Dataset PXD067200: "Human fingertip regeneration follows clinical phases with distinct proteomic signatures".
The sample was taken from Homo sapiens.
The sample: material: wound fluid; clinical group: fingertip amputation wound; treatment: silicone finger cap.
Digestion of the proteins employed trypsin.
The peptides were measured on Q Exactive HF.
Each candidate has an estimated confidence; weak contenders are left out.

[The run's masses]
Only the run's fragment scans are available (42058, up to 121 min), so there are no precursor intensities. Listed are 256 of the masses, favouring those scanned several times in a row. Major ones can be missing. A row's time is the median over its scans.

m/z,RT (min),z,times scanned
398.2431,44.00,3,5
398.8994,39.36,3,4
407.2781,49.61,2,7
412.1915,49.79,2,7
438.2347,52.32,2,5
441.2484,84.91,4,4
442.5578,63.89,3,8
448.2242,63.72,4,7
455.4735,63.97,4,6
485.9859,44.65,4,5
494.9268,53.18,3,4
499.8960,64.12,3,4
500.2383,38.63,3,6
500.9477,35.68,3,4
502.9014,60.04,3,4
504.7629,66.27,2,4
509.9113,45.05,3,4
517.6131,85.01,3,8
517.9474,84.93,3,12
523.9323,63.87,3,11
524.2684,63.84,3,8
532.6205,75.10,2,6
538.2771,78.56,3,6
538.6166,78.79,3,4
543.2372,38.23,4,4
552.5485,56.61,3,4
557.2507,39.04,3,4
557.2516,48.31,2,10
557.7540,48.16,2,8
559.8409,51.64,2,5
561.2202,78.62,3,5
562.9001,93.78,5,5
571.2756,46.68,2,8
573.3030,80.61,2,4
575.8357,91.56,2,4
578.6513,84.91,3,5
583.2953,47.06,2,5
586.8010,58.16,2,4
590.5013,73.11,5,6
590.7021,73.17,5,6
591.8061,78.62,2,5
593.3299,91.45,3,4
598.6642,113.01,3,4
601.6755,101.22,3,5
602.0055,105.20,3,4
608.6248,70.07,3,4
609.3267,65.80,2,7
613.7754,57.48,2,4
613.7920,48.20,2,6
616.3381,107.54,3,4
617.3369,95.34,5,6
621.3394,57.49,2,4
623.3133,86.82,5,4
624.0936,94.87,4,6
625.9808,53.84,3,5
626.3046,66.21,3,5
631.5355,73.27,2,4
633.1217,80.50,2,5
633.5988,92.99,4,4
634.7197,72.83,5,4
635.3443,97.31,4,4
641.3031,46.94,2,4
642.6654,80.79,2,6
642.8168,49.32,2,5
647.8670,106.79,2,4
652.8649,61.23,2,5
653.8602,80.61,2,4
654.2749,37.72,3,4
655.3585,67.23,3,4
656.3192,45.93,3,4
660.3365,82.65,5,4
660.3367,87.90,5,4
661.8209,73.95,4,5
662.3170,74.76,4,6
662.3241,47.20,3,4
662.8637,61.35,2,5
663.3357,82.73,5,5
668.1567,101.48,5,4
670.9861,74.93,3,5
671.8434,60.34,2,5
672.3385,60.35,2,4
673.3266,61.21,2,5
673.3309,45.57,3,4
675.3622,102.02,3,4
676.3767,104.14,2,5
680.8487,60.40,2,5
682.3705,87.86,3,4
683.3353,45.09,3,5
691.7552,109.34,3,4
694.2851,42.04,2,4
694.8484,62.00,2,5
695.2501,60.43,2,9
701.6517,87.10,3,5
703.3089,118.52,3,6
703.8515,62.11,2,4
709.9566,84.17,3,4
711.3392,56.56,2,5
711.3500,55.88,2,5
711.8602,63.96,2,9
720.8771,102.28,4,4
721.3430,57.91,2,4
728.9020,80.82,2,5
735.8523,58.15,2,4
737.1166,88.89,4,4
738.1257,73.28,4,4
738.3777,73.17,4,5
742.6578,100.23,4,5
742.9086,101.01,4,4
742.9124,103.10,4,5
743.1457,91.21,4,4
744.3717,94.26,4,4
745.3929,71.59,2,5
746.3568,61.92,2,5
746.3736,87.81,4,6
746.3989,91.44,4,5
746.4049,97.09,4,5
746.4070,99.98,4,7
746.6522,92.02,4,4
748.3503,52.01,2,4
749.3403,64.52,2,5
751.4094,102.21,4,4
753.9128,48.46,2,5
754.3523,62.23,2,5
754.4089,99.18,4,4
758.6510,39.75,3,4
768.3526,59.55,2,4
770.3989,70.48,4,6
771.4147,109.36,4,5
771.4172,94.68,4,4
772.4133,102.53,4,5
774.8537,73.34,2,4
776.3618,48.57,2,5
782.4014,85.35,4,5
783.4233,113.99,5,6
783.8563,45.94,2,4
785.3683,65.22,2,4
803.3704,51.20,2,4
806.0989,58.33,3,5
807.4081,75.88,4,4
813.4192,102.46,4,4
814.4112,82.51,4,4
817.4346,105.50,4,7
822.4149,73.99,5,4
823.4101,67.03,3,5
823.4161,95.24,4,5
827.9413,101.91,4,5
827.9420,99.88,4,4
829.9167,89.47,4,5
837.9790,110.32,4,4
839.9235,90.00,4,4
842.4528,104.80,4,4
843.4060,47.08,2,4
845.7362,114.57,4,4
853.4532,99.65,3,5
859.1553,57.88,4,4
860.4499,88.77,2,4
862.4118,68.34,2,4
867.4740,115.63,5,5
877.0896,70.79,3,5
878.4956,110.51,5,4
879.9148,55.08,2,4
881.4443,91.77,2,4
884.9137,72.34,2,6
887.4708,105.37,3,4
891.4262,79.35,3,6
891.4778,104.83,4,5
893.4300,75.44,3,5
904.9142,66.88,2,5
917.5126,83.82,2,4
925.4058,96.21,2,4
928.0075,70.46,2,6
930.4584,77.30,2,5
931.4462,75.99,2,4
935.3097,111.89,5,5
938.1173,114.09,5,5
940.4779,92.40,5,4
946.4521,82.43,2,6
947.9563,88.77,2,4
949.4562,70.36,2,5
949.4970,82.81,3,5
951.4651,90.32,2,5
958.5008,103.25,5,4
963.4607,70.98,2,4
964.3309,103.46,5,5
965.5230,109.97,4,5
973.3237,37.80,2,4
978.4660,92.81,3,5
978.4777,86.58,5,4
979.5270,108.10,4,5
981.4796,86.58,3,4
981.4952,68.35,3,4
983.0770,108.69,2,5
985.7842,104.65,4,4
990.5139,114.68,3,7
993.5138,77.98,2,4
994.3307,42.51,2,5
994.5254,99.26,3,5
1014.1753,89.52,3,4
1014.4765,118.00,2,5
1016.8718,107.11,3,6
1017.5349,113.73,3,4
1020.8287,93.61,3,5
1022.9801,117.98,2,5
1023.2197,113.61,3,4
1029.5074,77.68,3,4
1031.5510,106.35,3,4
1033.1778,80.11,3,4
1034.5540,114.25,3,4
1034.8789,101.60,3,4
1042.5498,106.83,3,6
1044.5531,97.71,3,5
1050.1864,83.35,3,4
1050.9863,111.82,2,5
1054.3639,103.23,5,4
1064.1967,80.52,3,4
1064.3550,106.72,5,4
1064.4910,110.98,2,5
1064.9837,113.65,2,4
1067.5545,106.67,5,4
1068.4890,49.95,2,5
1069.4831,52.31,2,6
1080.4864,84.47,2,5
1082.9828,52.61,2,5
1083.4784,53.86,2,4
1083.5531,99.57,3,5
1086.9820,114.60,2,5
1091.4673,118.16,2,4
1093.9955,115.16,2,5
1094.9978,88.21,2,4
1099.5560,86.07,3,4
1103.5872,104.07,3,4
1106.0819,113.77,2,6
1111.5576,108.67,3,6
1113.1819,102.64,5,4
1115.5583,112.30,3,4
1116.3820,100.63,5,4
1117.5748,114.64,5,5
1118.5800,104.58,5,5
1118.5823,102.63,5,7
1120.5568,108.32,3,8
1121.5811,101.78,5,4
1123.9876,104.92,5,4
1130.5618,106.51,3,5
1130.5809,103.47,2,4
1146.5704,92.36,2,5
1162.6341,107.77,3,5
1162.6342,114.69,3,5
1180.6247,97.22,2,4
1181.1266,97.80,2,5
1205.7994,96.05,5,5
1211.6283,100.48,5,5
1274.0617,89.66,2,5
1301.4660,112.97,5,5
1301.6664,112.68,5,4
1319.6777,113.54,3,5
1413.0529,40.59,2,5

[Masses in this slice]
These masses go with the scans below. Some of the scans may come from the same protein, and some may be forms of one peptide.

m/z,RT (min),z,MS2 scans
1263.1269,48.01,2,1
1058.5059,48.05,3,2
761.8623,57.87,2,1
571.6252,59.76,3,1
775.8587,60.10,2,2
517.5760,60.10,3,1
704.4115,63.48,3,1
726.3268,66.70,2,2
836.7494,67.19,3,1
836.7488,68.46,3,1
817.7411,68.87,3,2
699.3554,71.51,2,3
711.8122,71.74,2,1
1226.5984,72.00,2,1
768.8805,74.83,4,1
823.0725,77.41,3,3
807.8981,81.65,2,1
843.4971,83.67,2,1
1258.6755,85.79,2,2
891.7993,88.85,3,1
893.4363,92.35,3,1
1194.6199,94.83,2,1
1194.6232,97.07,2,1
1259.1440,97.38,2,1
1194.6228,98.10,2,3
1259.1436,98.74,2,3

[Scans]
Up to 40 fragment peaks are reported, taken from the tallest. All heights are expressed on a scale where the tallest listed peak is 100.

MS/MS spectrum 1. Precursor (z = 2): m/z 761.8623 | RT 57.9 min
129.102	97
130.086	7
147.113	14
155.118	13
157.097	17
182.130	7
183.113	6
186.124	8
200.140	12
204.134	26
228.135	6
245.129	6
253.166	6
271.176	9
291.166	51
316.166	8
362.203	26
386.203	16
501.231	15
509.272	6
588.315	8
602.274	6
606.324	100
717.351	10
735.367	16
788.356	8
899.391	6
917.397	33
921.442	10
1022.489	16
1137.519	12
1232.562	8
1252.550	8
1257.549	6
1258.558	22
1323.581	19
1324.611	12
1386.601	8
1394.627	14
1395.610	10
What each peak is: 147.113 is y1 +K, 204.134 is y2 +G, 291.166 is y3 +S, 362.203 is y4 +A, 509.272 is y5 +F, 606.324 is y6 +P, 735.367 is y7 +E, 921.442 is y8 +W, 1022.489 is y9 +T, 1137.519 is y10 +D, 1252.550 is y11 +D, 1323.581 is y12 +A, 1394.627 is y13 +A, 200.140 is b2 +KA, 271.176 is b3 +A, 386.203 is b4 +D, 501.231 is b5 +D, 602.274 is b6 +T, 788.356 is b7 +W, 917.397 is b8 +E, 1232.562 is b11 +PFA, 129.102 is y1-H2O, 130.086 is y1-NH3, 186.124 is y2-H2O, 588.315 is y6-H2O, 717.351 is y7-H2O, 182.130 is b2-H2O, 183.113 is b2-NH3, 253.166 is b3-H2O, 899.391 is b8-H2O, 245.129 is int. PF, 316.166 is int. PFA
Peptide: KAADDTWEPFASGK (near certain, 99%)
From: Transthyretin (TTR, P02766)

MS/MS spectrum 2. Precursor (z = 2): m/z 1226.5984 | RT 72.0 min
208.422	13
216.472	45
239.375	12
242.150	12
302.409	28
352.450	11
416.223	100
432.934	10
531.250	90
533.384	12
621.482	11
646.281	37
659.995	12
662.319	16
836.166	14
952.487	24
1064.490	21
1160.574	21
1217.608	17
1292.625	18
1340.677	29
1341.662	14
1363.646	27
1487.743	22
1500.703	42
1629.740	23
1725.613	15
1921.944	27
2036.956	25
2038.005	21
What each peak is: 416.223 is y4, 531.250 is y5 +D, 646.281 is y6 +N[+0.9840], 1064.490 is y10, 1292.625 is y12 +EV, 1363.646 is y13 +A, 1500.703 is y14 +H, 1629.740 is y15 +E, 242.150 is b3 +ALG, 952.487 is b9, 1160.574 is b11 +HA, 1487.743 is b14 +EVV, 1921.944 is b18, 2036.956 is b19 +D, 1217.608 is p-H2O^2
Peptide: ALGISPFHEHAEVVFTAN[+0.9840]DSGPR (very likely, 90%)
From: Transthyretin (TTR, P02766)

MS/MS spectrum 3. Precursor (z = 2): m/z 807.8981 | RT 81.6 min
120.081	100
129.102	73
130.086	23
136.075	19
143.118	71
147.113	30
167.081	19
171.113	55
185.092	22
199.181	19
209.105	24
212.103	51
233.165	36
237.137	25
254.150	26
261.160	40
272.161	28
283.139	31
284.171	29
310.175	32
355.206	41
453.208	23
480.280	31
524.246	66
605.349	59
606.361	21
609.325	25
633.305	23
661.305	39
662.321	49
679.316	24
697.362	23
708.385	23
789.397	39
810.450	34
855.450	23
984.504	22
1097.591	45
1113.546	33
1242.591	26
What each peak is: 147.113 is y1 +K, 310.175 is y2 +Y, 480.280 is y4 +GI, 609.325 is y5 +E, 708.385 is y6 +V, 984.504 is y8 +EF, 1113.546 is y9 +E, 1242.591 is y10 +E, 171.113 is b2 +GL, 272.161 is b3 +T, 129.102 is y1-H2O, 130.086 is y1-NH3, 254.150 is b3-H2O, 143.118 is a2, 120.081 is imm. F, 136.075 is imm. Y
Peptide: GLTTEEEFVEGIYK (near certain, 99%)
From: Transthyretin (TTR, P02766)

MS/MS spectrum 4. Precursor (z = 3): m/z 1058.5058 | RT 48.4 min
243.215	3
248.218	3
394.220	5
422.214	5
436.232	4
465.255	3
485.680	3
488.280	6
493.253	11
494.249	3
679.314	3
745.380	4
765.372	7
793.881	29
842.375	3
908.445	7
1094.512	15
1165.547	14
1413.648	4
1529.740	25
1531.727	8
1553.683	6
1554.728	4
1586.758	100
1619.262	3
What each peak is: none
Peptide: no reliable match

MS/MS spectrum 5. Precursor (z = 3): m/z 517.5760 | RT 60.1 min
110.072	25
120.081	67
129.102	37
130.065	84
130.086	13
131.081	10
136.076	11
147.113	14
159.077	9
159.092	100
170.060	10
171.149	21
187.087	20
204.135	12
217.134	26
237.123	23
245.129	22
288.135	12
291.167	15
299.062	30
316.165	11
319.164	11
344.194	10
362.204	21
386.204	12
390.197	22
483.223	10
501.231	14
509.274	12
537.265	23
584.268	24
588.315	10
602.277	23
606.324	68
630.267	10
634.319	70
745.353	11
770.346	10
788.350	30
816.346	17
What each peak is: 147.113 is y1 +K, 204.135 is y2 +G, 319.164 is y3 +S[+27.9949], 390.197 is y4 +A, 537.265 is y5 +F, 634.319 is y6 +P, 386.204 is b4, 501.231 is b5 +D, 602.277 is b6 +T, 788.350 is b7 +W, 129.102 is y1-H2O, 130.086 is y1-NH3, 187.087 is y4-NH3^2, 745.353 is y7-H2O, 483.223 is b5-H2O, 584.268 is b6-H2O, 770.346 is b7-H2O, 217.134 is int. PF-CO, 245.129 is int. PF, 288.135 is int. TW, 316.165 is int. PFA, 120.081 is imm. F, 159.092 is imm. W
Peptide: KAADDTWEPFAS[+27.9949]GK (long shot, 30%)
From: Transthyretin (TTR, P02766), if the peptide is right

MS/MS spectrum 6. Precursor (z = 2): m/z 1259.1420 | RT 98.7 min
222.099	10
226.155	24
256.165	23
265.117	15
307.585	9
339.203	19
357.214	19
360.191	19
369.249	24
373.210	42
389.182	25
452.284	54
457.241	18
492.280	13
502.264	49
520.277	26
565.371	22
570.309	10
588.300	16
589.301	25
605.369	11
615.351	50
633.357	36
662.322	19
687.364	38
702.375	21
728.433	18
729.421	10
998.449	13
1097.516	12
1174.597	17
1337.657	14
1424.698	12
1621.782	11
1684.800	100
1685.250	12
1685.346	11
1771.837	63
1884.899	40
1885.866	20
What each peak is: 373.210 is y3 +PKE, 588.300 is y5 +TN, 687.364 is y6 +V, 1174.597 is y11, 1337.657 is y12 +Y, 1424.698 is y13 +S, 1684.800 is y15 +PY, 1771.837 is y16 +S, 1884.899 is y17 +L, 265.117 is b2 +YT, 520.277 is b5 +IAA, 633.357 is b6 +L, 360.191 is b3-H2O, 502.264 is b5-H2O, 615.351 is b6-H2O, 728.433 is b7-H2O, 492.280 is a5, 605.369 is a6, 226.155 is int. PK, 256.165 is int. IAA, 357.214 is int. TIAA, 369.249 is int. IAAL
Peptide: YTIAALLSPYSYS[+27.9949]TTAVVTNPKE (long shot, 35%) / YTIAALLSPYSYST[+27.9949]TAVVTNPKE (long shot, 25%) / YTIAALLSPYSYSTT[+27.9949]AVVTNPKE (long shot, 25%)
The site of the modification is ambiguous.
From: Transthyretin (TTR, P02766)

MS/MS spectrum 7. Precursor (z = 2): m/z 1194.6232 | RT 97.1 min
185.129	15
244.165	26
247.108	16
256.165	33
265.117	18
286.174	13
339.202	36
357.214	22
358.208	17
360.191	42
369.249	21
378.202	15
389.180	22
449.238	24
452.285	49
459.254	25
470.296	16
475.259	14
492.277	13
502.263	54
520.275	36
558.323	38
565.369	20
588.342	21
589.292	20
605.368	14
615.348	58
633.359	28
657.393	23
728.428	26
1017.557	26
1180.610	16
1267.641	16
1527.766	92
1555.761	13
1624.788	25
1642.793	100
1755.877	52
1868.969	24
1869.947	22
What each peak is: 244.165 is y2 +PK, 358.208 is y3 +N, 459.254 is y4 +T, 558.323 is y5 +V, 657.393 is y6 +V, 728.428 is y7 +A, 1017.557 is y10 +STT, 1180.610 is y11 +Y, 1267.641 is y12 +S, 1527.766 is y14 +PY, 1642.793 is y15 +S[+27.9949], 1755.877 is y16 +L, 1868.969 is y17 +L, 265.117 is b2 +YT, 378.202 is b3 +I, 449.238 is b4 +A, 520.275 is b5 +A, 633.359 is b6 +L, 1624.788 is y15-H2O, 247.108 is b2-H2O, 360.191 is b3-H2O, 502.263 is b5-H2O, 615.348 is b6-H2O, 492.277 is a5, 605.368 is a6, 185.129 is int. IA, 256.165 is int. IAA, 286.174 is int. TIA, 357.214 is int. TIAA, 369.249 is int. IAAL
Peptide: YTIAALLS[+27.9949]PYSYSTTAVVTNPK (very likely, 90%)
From: Transthyretin (TTR, P02766)

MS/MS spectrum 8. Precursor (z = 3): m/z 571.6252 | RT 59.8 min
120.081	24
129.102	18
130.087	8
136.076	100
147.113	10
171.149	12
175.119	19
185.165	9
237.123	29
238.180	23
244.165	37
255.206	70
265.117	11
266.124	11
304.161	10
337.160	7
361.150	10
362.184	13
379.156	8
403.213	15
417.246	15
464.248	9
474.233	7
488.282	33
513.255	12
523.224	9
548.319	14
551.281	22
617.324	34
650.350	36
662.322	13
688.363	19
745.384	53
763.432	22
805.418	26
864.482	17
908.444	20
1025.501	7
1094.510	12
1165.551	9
What each peak is: none
Peptide: no reliable match

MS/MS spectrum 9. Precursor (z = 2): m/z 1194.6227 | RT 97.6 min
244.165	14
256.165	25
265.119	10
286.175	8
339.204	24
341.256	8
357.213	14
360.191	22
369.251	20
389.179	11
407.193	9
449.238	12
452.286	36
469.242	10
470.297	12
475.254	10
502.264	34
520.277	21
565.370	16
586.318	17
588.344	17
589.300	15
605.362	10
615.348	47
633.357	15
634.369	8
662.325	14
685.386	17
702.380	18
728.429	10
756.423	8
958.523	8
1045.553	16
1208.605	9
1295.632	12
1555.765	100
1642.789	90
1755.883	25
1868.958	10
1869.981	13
The same precursor as scan 7. A modification may sit on another residue here, which would move the fragments between the two sites. Shared peaks include scan 7's b2, b4, b5, b6, y2, y15, y16 and y17.
What each peak is: 244.165 is y2 +PK, 586.318 is y5 +VT[+27.9949]N, 685.386 is y6 +V, 756.423 is y7 +A, 958.523 is y9 +TT, 1045.553 is y10 +S, 1208.605 is y11 +Y, 1295.632 is y12 +S, 1555.765 is y14 +PY, 1642.789 is y15 +S, 1755.883 is y16 +L, 1868.958 is y17 +L, 265.119 is b2 +YT, 449.238 is b4 +IA, 520.277 is b5 +A, 633.357 is b6 +L, 469.242 is y4-H2O, 360.191 is b3-H2O, 502.264 is b5-H2O, 615.348 is b6-H2O, 728.429 is b7-H2O, 605.362 is a6, 256.165 is int. IAA, 286.175 is int. TIA, 357.213 is int. TIAA, 369.251 is int. IAAL
Peptide: YTIAALLSPYSYSTTAVVT[+27.9949]NPK (very likely, 85%)
From: Transthyretin (TTR, P02766)

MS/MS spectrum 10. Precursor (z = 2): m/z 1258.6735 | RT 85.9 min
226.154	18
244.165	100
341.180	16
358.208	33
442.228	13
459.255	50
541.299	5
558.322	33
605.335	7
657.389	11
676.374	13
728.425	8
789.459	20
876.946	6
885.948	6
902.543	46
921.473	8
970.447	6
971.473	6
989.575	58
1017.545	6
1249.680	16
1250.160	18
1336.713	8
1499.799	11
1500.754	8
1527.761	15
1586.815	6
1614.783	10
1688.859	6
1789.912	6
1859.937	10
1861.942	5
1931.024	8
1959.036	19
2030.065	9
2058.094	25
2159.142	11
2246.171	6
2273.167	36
Relative to scan 7, this peptide measures about 128.10 Da heavier. Shared peaks include that scan's y2, y3, y4, y5, y6, y7, y10 and y14.
What each peak is: 244.165 is y2 +PK, 358.208 is y3 +N, 459.255 is y4 +T, 558.322 is y5 +V, 657.389 is y6 +V, 728.425 is y7 +A, 1017.545 is y10 +STT, 1527.761 is y14, 1614.783 is y15 +S, 605.335 is b5, 676.374 is b6 +A, 789.459 is b7 +L, 902.543 is b8 +L, 989.575 is b9 +S, 1249.680 is b11 +PY, 1336.713 is b12 +S, 1499.799 is b13 +Y, 1586.815 is b14 +S, 1859.937 is b17 +TTA, 1959.036 is b18 +V, 2058.094 is b19 +V, 2159.142 is b20 +T, 2273.167 is b21 +N, 226.154 is y2-H2O, 341.180 is y3-NH3, 442.228 is y4-NH3, 541.299 is y5-NH3, 885.948 is b16-H2O^2, 921.473 is b17-H2O^2, 1931.024 is a18, 1250.160 is p-NH3^2
Peptide: RYTIAALLSPYSYSTTAVVTNPK (near certain, 99%)
From: Transthyretin (TTR, P02766)

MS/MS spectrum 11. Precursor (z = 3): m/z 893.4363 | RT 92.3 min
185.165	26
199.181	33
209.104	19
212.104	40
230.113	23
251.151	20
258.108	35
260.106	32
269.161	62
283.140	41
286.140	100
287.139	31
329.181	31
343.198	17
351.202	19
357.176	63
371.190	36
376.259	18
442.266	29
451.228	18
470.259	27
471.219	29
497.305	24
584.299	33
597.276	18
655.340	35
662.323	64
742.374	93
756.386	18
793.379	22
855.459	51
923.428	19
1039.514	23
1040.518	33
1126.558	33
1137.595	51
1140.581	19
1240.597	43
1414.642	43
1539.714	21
What each peak is: none
Peptide: unassigned

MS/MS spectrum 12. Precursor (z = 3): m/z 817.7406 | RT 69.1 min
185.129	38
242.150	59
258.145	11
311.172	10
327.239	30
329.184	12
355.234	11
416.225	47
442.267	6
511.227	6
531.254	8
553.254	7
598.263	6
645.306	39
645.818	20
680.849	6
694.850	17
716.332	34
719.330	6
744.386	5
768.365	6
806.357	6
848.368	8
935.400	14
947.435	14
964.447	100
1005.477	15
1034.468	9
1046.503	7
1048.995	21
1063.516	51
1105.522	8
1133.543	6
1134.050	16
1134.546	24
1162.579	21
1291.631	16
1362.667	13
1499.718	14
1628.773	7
Compared with scan 2, this peptide measures about 0.98 Da lighter. The peaks in common include scan 2's b3, y4 and y5. Moved by the same mass: that scan's y10 to 1063.516, y12 to 1291.631, y13 to 1362.667, y14 to 1499.718, y15 to 1628.773.
What each peak is: 416.225 is y4, 531.254 is y5 +D, 716.332 is y7 +AN, 964.447 is y9 +FT, 1063.516 is y10 +V, 1162.579 is y11 +V, 1291.631 is y12 +E, 1362.667 is y13 +A, 1499.718 is y14 +H, 1628.773 is y15 +E, 1005.477 is y18^2 +PFH, 1048.995 is y19^2 +S, 1134.050 is y21^2 +GI, 185.129 is b2 +AL, 242.150 is b3 +G, 355.234 is b4 +I, 442.267 is b5 +S, 694.850 is b13^2, 744.386 is b14^2 +V, 327.239 is a4, 258.145 is int. GIS, 511.227 is int. PFHE, 719.330 is int. PFHEHA, 1134.546 is y21^2 isotope
Peptide: ALGISPFHEHAEVVFTANDSGPR (near certain, 99%)
From: Transthyretin (TTR, P02766)

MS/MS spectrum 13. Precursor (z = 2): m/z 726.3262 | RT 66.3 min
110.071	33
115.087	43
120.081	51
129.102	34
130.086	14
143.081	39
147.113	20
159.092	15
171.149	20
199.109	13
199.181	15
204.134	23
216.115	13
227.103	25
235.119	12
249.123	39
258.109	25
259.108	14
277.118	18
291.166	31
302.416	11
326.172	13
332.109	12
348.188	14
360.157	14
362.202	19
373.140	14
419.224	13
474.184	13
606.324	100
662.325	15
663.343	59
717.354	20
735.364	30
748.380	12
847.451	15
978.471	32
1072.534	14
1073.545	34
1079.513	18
What each peak is: none
Peptide: none found

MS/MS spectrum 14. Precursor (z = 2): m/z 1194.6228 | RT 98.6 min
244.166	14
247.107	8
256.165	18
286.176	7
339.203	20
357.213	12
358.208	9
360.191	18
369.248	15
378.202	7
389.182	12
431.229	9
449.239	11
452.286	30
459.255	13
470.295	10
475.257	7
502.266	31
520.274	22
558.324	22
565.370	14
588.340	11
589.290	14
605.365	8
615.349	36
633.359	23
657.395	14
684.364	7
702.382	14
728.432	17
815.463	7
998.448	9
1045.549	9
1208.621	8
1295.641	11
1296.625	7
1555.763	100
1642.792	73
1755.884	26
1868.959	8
What each peak is: 244.166 is y2 +PK, 358.208 is y3 +N, 459.255 is y4 +T, 558.324 is y5 +V, 657.395 is y6 +V, 728.432 is y7 +A, 1045.549 is y10 +S[+27.9949]TT, 1208.621 is y11 +Y, 1295.641 is y12 +S, 1555.763 is y14 +PY, 1642.792 is y15 +S, 1755.884 is y16 +L, 1868.959 is y17 +L, 378.202 is b3 +YTI, 449.239 is b4 +A, 520.274 is b5 +A, 633.359 is b6 +L, 247.107 is b2-H2O, 360.191 is b3-H2O, 431.229 is b4-H2O, 502.266 is b5-H2O, 615.349 is b6-H2O, 815.463 is b8-H2O, 605.365 is a6, 256.165 is int. IAA, 286.176 is int. TIA, 357.213 is int. TIAA, 369.248 is int. IAAL
Peptide: YTIAALLSPYSYS[+27.9949]TTAVVTNPK (long shot, 35%) / YTIAALLSPYSYST[+27.9949]TAVVTNPK (long shot, 25%) / YTIAALLSPYSYSTT[+27.9949]AVVTNPK (long shot, 25%)
The site of the modification is ambiguous.
From: Transthyretin (TTR, P02766)

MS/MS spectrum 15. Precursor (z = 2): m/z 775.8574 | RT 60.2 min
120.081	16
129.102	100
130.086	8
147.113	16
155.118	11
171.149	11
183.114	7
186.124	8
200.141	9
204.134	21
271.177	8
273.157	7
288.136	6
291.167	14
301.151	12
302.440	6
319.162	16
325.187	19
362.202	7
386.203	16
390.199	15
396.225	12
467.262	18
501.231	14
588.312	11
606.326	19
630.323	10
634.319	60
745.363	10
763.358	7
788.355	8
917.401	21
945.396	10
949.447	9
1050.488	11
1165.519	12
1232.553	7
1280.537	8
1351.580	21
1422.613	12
Compared with scan 1, this peptide measures about 27.99 Da heavier. Shared peaks include that scan's b3, b4, b5, b7, b8, b11, y1 and y2. Moved by the same mass: scan 1's y3 to 319.162, y4 to 390.199, y6 to 634.319, y7 to 763.358, y8 to 949.447.
What each peak is: 147.113 is y1 +K, 204.134 is y2 +G, 319.162 is y3 +S[+27.9949], 390.199 is y4 +A, 634.319 is y6 +PF, 763.358 is y7 +E, 949.447 is y8 +W, 1050.488 is y9 +T, 1165.519 is y10 +D, 1280.537 is y11 +D, 1351.580 is y12 +A, 1422.613 is y13 +A, 200.141 is b2 +KA, 271.177 is b3 +A, 386.203 is b4 +D, 501.231 is b5 +D, 788.355 is b7 +TW, 917.401 is b8 +E, 1232.553 is b11 +PFA, 129.102 is y1-H2O, 130.086 is y1-NH3, 186.124 is y2-H2O, 301.151 is y3-H2O, 183.114 is b2-NH3, 288.136 is int. TW, 120.081 is imm. F
Peptide: KAADDTWEPFAS[+27.9949]GK (very likely, 90%)
From: Transthyretin (TTR, P02766)

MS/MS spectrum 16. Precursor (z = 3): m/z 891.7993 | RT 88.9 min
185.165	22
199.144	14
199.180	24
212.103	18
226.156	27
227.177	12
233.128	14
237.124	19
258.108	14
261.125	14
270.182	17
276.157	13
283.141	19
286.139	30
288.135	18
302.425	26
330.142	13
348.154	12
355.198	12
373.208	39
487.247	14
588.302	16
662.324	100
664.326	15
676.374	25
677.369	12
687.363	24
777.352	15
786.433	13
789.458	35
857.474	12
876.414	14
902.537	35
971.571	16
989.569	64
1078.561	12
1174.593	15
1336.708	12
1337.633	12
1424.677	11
What each peak is: 276.157 is y2 +KE, 373.208 is y3 +P, 487.247 is y4 +N, 588.302 is y5 +T, 687.363 is y6 +V, 786.433 is y7 +V, 857.474 is y8 +A, 1174.593 is y11 +S[+27.9949]TT, 1337.633 is y12 +Y, 1424.677 is y13 +S, 676.374 is b6, 789.458 is b7 +L, 902.537 is b8 +L, 989.569 is b9 +S, 1336.708 is b12 +PYS, 355.198 is y3-H2O, 286.139 is y5-NH3^2, 971.571 is b9-H2O, 199.144 is int. VV, 212.103 is int. NP, 226.156 is int. PK, 270.182 is int. AVV, 330.142 is int. SPY-H2O, 348.154 is int. SPY
Peptide: RYTIAALLSPYSYS[+27.9949]TTAVVTNPKE (long shot, 35%) / RYTIAALLSPYSYST[+27.9949]TAVVTNPKE (long shot, 25%) / RYTIAALLSPYSYSTT[+27.9949]AVVTNPKE (long shot, 25%)
The site of the modification is ambiguous.
From: Transthyretin (TTR, P02766)

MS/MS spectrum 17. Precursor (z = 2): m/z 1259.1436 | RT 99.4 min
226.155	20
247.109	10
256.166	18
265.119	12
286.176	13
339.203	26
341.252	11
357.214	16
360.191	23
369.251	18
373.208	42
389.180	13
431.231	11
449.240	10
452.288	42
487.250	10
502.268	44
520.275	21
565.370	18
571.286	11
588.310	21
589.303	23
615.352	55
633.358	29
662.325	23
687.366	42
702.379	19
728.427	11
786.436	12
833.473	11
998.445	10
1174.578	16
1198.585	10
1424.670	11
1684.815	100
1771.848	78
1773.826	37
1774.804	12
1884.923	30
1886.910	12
What each peak is: 373.208 is y3 +PKE, 487.250 is y4 +N, 687.366 is y6 +VT, 786.436 is y7 +V, 1174.578 is y11, 1424.670 is y13 +SY, 1684.815 is y15 +PY, 1771.848 is y16 +S, 1884.923 is y17 +L, 265.119 is b2 +YT, 449.240 is b4 +IA, 520.275 is b5 +A, 633.358 is b6 +L, 833.473 is b8 +LS, 247.109 is b2-H2O, 360.191 is b3-H2O, 431.231 is b4-H2O, 502.268 is b5-H2O, 615.352 is b6-H2O, 728.427 is b7-H2O, 226.155 is int. PK, 256.166 is int. IAA, 286.176 is int. TIA, 357.214 is int. TIAA, 369.251 is int. IAAL
Peptide: YTIAALLSPYSYS[+27.9949]TTAVVTNPKE (long shot, 35%) / YTIAALLSPYSYST[+27.9949]TAVVTNPKE (long shot, 25%) / YTIAALLSPYSYSTT[+27.9949]AVVTNPKE (long shot, 25%)
The site of the modification is ambiguous.
From: Transthyretin (TTR, P02766)

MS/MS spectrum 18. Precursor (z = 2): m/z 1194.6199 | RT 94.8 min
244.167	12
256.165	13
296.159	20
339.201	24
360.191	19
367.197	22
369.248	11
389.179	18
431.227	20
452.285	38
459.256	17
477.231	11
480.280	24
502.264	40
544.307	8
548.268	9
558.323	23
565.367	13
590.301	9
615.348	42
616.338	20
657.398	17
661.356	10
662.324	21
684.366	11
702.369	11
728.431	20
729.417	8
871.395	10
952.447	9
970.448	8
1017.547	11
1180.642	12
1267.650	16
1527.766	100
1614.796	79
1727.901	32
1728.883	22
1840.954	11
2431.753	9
What each peak is: 244.167 is y2 +PK, 459.256 is y4 +TN, 558.323 is y5 +V, 657.398 is y6 +V, 728.431 is y7 +A, 1017.547 is y10 +STT, 1180.642 is y11 +Y, 1267.650 is y12 +S, 1527.766 is y14 +PY, 1614.796 is y15 +S, 1727.901 is y16 +L, 1840.954 is y17 +L, 477.231 is b4, 548.268 is b5 +A, 661.356 is b6 +L, 256.165 is int. IAA, 369.248 is int. IAAL
Peptide: YT[+27.9949]IAALLSPYSYSTTAVVTNPK (long shot, 25%)
From: Transthyretin (TTR, P02766), if the peptide is right

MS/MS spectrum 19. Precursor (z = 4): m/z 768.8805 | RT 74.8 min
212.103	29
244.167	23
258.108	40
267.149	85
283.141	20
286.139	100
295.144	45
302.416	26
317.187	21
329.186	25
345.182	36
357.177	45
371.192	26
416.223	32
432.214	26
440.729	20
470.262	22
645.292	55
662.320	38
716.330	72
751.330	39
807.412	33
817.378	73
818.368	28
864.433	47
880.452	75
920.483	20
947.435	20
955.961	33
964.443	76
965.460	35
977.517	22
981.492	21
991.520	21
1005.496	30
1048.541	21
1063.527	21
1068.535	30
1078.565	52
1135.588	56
What each peak is: 416.223 is y4, 645.292 is y6 +ND, 716.330 is y7 +A, 817.378 is y8 +T, 964.443 is y9 +F, 1063.527 is y10 +V, 955.961 is b16^2, 1005.496 is b17^2 +V
Peptide: SYWK[+57.0215]ALGISPFHEHAEVVFTANDSGPR (long shot, 10%) / SYWKALGISPFHEH[+57.0215]AEVVFTANDSGPR (long shot, 10%) / SYWKALGISPFH[+57.0215]EHAEVVFTANDSGPR (long shot, 10%)
The site of the modification is ambiguous.
From: Transthyretin (TTR, P02766), if the peptide is right

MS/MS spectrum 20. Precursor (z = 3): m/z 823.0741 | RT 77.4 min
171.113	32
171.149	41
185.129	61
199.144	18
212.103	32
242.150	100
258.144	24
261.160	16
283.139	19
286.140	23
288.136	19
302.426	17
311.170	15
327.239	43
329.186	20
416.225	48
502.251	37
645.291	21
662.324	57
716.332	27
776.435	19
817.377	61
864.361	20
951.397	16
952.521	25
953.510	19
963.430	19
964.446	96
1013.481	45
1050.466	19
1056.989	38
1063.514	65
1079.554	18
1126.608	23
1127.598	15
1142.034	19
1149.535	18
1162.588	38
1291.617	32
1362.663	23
What each peak is: 416.225 is y4, 645.291 is y6 +ND, 716.332 is y7 +A, 817.377 is y8 +T, 964.446 is y9 +F, 1063.514 is y10 +V, 1162.588 is y11 +V, 1291.617 is y12 +E, 1362.663 is y13 +A, 1013.481 is y18^2, 1056.989 is y19^2 +S, 1142.034 is y21^2 +GI, 185.129 is b2 +AL, 242.150 is b3 +G, 171.113 is int. LG, 171.149 is int. VV-CO, 199.144 is int. VV, 258.144 is int. GIS
Peptide: ALGISPFH[+15.9949]EHAEVVFTANDSGPR (long shot, 30%) / ALGISPFHEH[+15.9949]AEVVFTANDSGPR (long shot, 30%) / ALGISP[+15.9949]FHEHAEVVFTANDSGPR (long shot, 15%)
The site of the modification is ambiguous.
From: Transthyretin (TTR, P02766), if the peptide is right

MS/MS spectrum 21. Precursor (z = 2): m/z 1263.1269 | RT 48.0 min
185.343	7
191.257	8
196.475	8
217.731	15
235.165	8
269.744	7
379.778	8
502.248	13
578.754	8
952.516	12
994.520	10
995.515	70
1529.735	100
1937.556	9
What each peak is: none
Peptide: no confident match

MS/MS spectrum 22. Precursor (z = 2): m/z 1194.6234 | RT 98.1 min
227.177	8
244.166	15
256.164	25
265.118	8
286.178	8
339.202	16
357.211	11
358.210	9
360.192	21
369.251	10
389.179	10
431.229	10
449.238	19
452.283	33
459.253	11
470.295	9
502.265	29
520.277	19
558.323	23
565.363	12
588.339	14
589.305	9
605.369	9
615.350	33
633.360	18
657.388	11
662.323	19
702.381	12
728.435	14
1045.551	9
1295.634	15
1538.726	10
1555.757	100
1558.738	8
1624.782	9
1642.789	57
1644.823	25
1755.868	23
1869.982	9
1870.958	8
What each peak is: 244.166 is y2 +PK, 358.210 is y3 +N, 459.253 is y4 +T, 558.323 is y5 +V, 657.388 is y6 +V, 728.435 is y7 +A, 1045.551 is y10 +S[+27.9949]TT, 1295.634 is y12 +SY, 1555.757 is y14 +PY, 1642.789 is y15 +S, 1755.868 is y16 +L, 265.118 is b2 +YT, 449.238 is b4 +IA, 520.277 is b5 +A, 633.360 is b6 +L, 1538.726 is y14-NH3, 1624.782 is y15-H2O, 360.192 is b3-H2O, 431.229 is b4-H2O, 502.265 is b5-H2O, 615.350 is b6-H2O, 227.177 is int. LL, 256.164 is int. IAA, 286.178 is int. TIA, 357.211 is int. TIAA, 369.251 is int. IAAL
Peptide: YTIAALLSPYSYS[+27.9949]TTAVVTNPK (long shot, 35%) / YTIAALLSPYSYST[+27.9949]TAVVTNPK (long shot, 25%) / YTIAALLSPYSYSTT[+27.9949]AVVTNPK (long shot, 25%)
The site of the modification is ambiguous.
From: Transthyretin (TTR, P02766)

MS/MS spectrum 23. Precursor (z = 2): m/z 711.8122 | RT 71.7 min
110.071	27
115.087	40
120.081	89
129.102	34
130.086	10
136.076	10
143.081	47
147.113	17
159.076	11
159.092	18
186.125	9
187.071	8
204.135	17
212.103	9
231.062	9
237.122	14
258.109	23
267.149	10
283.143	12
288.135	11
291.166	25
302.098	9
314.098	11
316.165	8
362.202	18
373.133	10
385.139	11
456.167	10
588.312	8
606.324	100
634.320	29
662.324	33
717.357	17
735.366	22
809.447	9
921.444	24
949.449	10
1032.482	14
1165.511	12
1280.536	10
Against scan 15, this peptide measures about 128.09 Da lighter. Recurring here: that scan's y1, y2, y10 and y11. Moved by the same mass: that scan's b3 to 143.081 (b2 here), b4 to 258.109 (b3 here), b5 to 373.133 (b4 here).
What each peak is: 147.113 is y1 +K, 204.135 is y2 +G, 291.166 is y3 +S, 362.202 is y4 +A, 606.324 is y6 +PF, 735.366 is y7 +E, 921.444 is y8 +W, 1165.511 is y10 +DT[+27.9949], 1280.536 is y11 +D, 143.081 is b2 +AA, 258.109 is b3 +D, 373.133 is b4 +D, 129.102 is y1-H2O, 130.086 is y1-NH3, 186.125 is y2-H2O, 588.312 is y6-H2O, 717.357 is y7-H2O, 1032.482 is y9-H2O, 115.087 is a2, 159.076 is int. AS, 187.071 is int. AD, 231.062 is int. DD, 302.098 is int. ADD, 316.165 is int. PFA, 120.081 is imm. F, 159.092 is imm. W
Peptide: AADDT[+27.9949]WEPFASGK (very likely, 90%)
From: Transthyretin (TTR, P02766)

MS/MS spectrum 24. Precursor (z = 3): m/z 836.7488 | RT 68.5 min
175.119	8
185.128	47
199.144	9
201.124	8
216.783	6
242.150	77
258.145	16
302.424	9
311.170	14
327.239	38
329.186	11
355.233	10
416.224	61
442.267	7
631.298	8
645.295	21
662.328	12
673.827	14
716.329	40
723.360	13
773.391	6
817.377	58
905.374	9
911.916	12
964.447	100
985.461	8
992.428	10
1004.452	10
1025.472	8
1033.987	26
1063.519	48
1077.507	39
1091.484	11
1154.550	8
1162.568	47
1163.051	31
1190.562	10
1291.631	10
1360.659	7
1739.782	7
What each peak is: 175.119 is y1 +R, 416.224 is y4 +SGP, 645.295 is y6 +ND, 716.329 is y7 +A, 817.377 is y8 +T, 964.447 is y9 +F, 1063.519 is y10 +V, 1291.631 is y12 +EV, 911.916 is y16^2, 985.461 is y17^2 +F, 1033.987 is y18^2 +P, 1077.507 is y19^2 +S, 185.128 is b2 +AL, 242.150 is b3 +G, 355.233 is b4 +I, 442.267 is b5 +S, 673.827 is b12^2, 723.360 is b13^2 +V, 1025.472 is y18-NH3^2, 327.239 is a4, 199.144 is int. VV, 201.124 is int. IS, 258.145 is int. GIS
Peptide: ALGISPFH[+57.0215]EHAEVVFTANDSGPR (long shot, 30%) / ALGISPFHEH[+57.0215]AEVVFTANDSGPR (long shot, 30%) / ALGISPFHE[+57.0215]HAEVVFTANDSGPR (long shot, 10%)
The site of the modification is ambiguous.
From: Transthyretin (TTR, P02766), if the peptide is right

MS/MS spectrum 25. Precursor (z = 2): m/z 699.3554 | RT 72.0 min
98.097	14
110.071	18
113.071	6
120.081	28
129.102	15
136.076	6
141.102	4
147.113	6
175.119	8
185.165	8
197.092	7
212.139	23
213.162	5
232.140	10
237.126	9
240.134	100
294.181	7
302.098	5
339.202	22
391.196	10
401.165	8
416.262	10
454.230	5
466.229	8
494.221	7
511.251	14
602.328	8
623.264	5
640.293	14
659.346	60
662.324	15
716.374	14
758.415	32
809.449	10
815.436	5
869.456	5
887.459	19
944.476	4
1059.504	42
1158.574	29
What each peak is: none
Peptide: not identified

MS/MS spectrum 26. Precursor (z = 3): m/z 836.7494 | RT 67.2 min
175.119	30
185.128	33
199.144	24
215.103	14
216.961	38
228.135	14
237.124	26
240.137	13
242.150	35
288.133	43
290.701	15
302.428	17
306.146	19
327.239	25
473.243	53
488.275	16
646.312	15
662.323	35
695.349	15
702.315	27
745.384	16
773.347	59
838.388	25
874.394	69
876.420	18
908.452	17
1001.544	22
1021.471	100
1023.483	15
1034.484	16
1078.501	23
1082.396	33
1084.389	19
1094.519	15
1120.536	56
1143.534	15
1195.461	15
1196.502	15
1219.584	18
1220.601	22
What each peak is: none
Peptide: unidentified

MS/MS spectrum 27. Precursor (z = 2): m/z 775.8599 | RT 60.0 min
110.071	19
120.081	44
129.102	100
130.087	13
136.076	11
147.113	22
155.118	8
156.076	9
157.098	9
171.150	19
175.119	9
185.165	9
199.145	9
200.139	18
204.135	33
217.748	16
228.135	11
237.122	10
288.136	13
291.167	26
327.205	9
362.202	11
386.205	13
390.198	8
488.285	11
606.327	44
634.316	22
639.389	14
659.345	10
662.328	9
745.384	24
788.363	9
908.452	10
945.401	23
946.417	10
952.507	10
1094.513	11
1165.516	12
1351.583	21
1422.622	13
The same precursor as scan 15 and at about the same time. A modification may sit on another residue here, which would move the fragments between the two sites. The peaks in common include that scan's b2, b4, y1, y2, y10, y12 and y13.
What each peak is: 147.113 is y1 +K, 204.135 is y2 +G, 291.167 is y3 +S, 362.202 is y4 +A, 606.327 is y6 +PF, 1165.516 is y10, 1351.583 is y12 +AD, 1422.622 is y13 +A, 200.139 is b2 +KA, 386.205 is b4 +AD, 945.401 is b8, 129.102 is y1-H2O, 130.087 is y1-NH3, 120.081 is imm. F
Peptide: KAADDT[+27.9949]WEPFASGK (likely, 70%)
From: Transthyretin (TTR, P02766), if the peptide is right

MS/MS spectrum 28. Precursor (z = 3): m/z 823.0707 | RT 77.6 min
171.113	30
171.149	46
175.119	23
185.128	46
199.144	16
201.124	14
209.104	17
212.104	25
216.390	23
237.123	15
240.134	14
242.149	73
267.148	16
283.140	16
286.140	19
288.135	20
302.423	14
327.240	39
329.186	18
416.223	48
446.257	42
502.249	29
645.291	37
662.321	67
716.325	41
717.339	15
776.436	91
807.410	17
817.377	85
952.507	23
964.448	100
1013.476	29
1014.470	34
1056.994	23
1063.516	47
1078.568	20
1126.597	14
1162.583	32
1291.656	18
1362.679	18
What each peak is: 175.119 is y1 +R, 416.223 is y4 +SGP, 645.291 is y6 +ND, 716.325 is y7 +A, 817.377 is y8 +T, 964.448 is y9 +F, 1063.516 is y10 +V, 1162.583 is y11 +V, 1362.679 is y13 +AE, 1013.476 is y18^2, 1056.994 is y19^2 +S, 185.128 is b2 +AL, 242.149 is b3 +G, 952.507 is b9, 171.113 is int. LG, 171.149 is int. VV-CO, 199.144 is int. VV, 201.124 is int. IS
Peptide: ALGISPFHEH[+15.9949]AEVVFTANDSGPR (long shot, 25%) / ALGISPFH[+15.9949]EHAEVVFTANDSGPR (long shot, 25%) / ALGISP[+15.9949]FHEHAEVVFTANDSGPR (long shot, 15%)
The site of the modification is ambiguous.
From: Transthyretin (TTR, P02766), if the peptide is right

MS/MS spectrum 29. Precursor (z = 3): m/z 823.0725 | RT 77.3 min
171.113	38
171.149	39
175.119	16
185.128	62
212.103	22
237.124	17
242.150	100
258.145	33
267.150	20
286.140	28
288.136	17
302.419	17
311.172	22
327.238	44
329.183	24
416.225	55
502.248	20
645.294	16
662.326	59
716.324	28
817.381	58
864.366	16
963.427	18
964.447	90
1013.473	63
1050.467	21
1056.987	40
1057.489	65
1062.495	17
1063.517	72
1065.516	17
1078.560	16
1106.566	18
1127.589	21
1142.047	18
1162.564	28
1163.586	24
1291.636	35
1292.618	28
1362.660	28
What each peak is: 175.119 is y1 +R, 416.225 is y4 +SGP, 645.294 is y6 +ND, 716.324 is y7 +A, 817.381 is y8 +T, 964.447 is y9 +F, 1063.517 is y10 +V, 1291.636 is y12 +EV, 1362.660 is y13 +A, 1013.473 is y18^2, 1056.987 is y19^2 +S, 1142.047 is y21^2 +GI, 185.128 is b2 +AL, 242.150 is b3 +G, 171.113 is int. LG, 258.145 is int. GIS, 1057.489 is y19^2 isotope
Peptide: ALGISPFH[+15.9949]EHAEVVFTANDSGPR (long shot, 30%) / ALGISPFHEH[+15.9949]AEVVFTANDSGPR (long shot, 25%) / ALGISP[+15.9949]FHEHAEVVFTANDSGPR (long shot, 15%)
The site of the modification is ambiguous.
From: Transthyretin (TTR, P02766), if the peptide is right

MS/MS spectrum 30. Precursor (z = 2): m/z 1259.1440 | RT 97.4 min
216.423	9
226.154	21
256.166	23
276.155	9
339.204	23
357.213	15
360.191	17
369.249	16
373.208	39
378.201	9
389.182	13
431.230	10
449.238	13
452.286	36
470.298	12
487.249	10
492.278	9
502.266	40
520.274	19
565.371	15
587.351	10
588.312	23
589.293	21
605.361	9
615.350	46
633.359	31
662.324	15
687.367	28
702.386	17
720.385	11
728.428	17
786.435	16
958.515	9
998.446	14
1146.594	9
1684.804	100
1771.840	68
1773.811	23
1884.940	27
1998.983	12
Compared with scan 7, the neutral mass is about 129.04 Da heavier. Shared peaks include scan 7's b3, b4, b5 and b6. Moved by the same mass: that scan's y2 to 373.208 (y3 here), y3 to 487.249 (y4 here), y5 to 687.367 (y6 here), y6 to 786.435 (y7 here), y10 to 1146.594 (y11 here).
What each peak is: 276.155 is y2 +KE, 373.208 is y3 +P, 487.249 is y4 +N, 687.367 is y6 +VT, 786.435 is y7 +V, 958.515 is y9 +TA, 1146.594 is y11 +ST, 1684.804 is y15, 1771.840 is y16 +S, 1884.940 is y17 +L, 378.201 is b3 +YTI, 449.238 is b4 +A, 520.274 is b5 +A, 633.359 is b6 +L, 360.191 is b3-H2O, 431.230 is b4-H2O, 502.266 is b5-H2O, 615.350 is b6-H2O, 728.428 is b7-H2O, 492.278 is a5, 605.361 is a6, 226.154 is int. PK, 256.166 is int. IAA, 357.213 is int. TIAA, 369.249 is int. IAAL
Peptide: YTIAALLSPYS[+27.9949]YSTTAVVTNPKE (likely, 80%)
From: Transthyretin (TTR, P02766), if the peptide is right

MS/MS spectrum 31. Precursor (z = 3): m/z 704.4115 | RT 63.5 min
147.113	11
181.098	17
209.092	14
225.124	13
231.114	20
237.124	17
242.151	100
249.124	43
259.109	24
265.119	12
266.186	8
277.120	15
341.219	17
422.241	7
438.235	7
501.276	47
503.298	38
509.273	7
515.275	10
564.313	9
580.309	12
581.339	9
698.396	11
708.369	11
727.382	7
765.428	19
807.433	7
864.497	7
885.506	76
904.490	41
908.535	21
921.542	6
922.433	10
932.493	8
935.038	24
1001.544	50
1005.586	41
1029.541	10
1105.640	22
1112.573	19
What each peak is: none
Peptide: not identified

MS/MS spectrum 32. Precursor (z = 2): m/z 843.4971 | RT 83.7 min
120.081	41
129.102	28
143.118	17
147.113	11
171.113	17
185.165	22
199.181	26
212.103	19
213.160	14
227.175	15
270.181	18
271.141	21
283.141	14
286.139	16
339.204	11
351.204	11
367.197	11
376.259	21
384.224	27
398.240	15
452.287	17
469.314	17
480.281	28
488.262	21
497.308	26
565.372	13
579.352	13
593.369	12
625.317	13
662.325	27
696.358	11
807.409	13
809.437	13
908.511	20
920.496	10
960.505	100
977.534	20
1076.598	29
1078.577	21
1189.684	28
What each peak is: 147.113 is y1 +K, 977.534 is y9, 1076.598 is y10 +V, 1189.684 is y11 +I, 384.224 is b4, 497.308 is b5 +L, 129.102 is y1-H2O, 960.505 is y9-NH3, 367.197 is b4-NH3, 480.281 is b5-NH3, 593.369 is b6-NH3, 469.314 is a5, 143.118 is int. AV-CO, 171.113 is int. AV, 185.165 is int. IV-CO, 199.181 is int. LI-CO, 213.160 is int. IV, 227.175 is int. LI, 270.181 is int. AVV, 286.139 is int. VEG, 120.081 is imm. F
Peptide: T[-18.0106]TAKLIVEGAVVEFVK (long shot, 20%) / TT[-18.0106]AKLIVEGAVVEFVK (long shot, 20%)
The site of the modification is ambiguous.
From: Titin (TTN, Q8WZ42), if the peptide is right

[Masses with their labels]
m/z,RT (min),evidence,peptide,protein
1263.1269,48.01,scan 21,unknown,-
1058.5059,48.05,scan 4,unknown,-
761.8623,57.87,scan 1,KAADDTWEPFASGK,TTR
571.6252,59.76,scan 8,unknown,-
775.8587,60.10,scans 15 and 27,KAADDTWEPFAS[+27.9949]GK,TTR
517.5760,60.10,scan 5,KAADDTWEPFAS[+27.9949]GK (only a guess),"TTR, if the peptide is right"
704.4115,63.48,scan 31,unknown,-
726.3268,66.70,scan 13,unknown,-
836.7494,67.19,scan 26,unknown,-
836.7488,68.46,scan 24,ALGISPFH[+57.0215]EHAEVVFTANDSGPR (only a guess),"TTR, if the peptide is right"
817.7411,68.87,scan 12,ALGISPFHEHAEVVFTANDSGPR,TTR
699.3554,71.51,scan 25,unknown,-
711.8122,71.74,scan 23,AADDT[+27.9949]WEPFASGK,TTR
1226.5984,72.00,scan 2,ALGISPFHEHAEVVFTAN[+0.9840]DSGPR,TTR
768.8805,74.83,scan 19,SYWK[+57.0215]ALGISPFHEHAEVVFTANDSGPR (only a guess),"TTR, if the peptide is right"
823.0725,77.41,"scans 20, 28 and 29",ALGISPFH[+15.9949]EHAEVVFTANDSGPR (only a guess),"TTR, if the peptide is right"
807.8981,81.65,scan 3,GLTTEEEFVEGIYK,TTR
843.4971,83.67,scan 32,T[-18.0106]TAKLIVEGAVVEFVK (only a guess),"TTN, if the peptide is right"
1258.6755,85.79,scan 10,RYTIAALLSPYSYSTTAVVTNPK,TTR
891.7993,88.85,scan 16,RYTIAALLSPYSYS[+27.9949]TTAVVTNPKE (site uncertain),TTR
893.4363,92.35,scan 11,unknown,-
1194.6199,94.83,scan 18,YT[+27.9949]IAALLSPYSYSTTAVVTNPK (only a guess),"TTR, if the peptide is right"
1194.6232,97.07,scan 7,YTIAALLS[+27.9949]PYSYSTTAVVTNPK,TTR
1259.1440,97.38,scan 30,YTIAALLSPYS[+27.9949]YSTTAVVTNPKE (uncertain),"TTR, if the peptide is right"
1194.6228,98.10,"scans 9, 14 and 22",YTIAALLSPYSYSTTAVVT[+27.9949]NPK,TTR
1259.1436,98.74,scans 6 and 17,YTIAALLSPYSYS[+27.9949]TTAVVTNPKE (site uncertain),TTR

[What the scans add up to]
- Scans 1, 2, 3, 6, 7, 9, 10, 12, 14, 15, 16, 17, 22 and 23: 8 peptides of Transthyretin (TTR, P02766). These scans cover residues 55-68, 77-90 and 101-147 of its 147 residues. Scans 5, 18, 19, 20, 24, 27, 28, 29 and 30 may belong here too.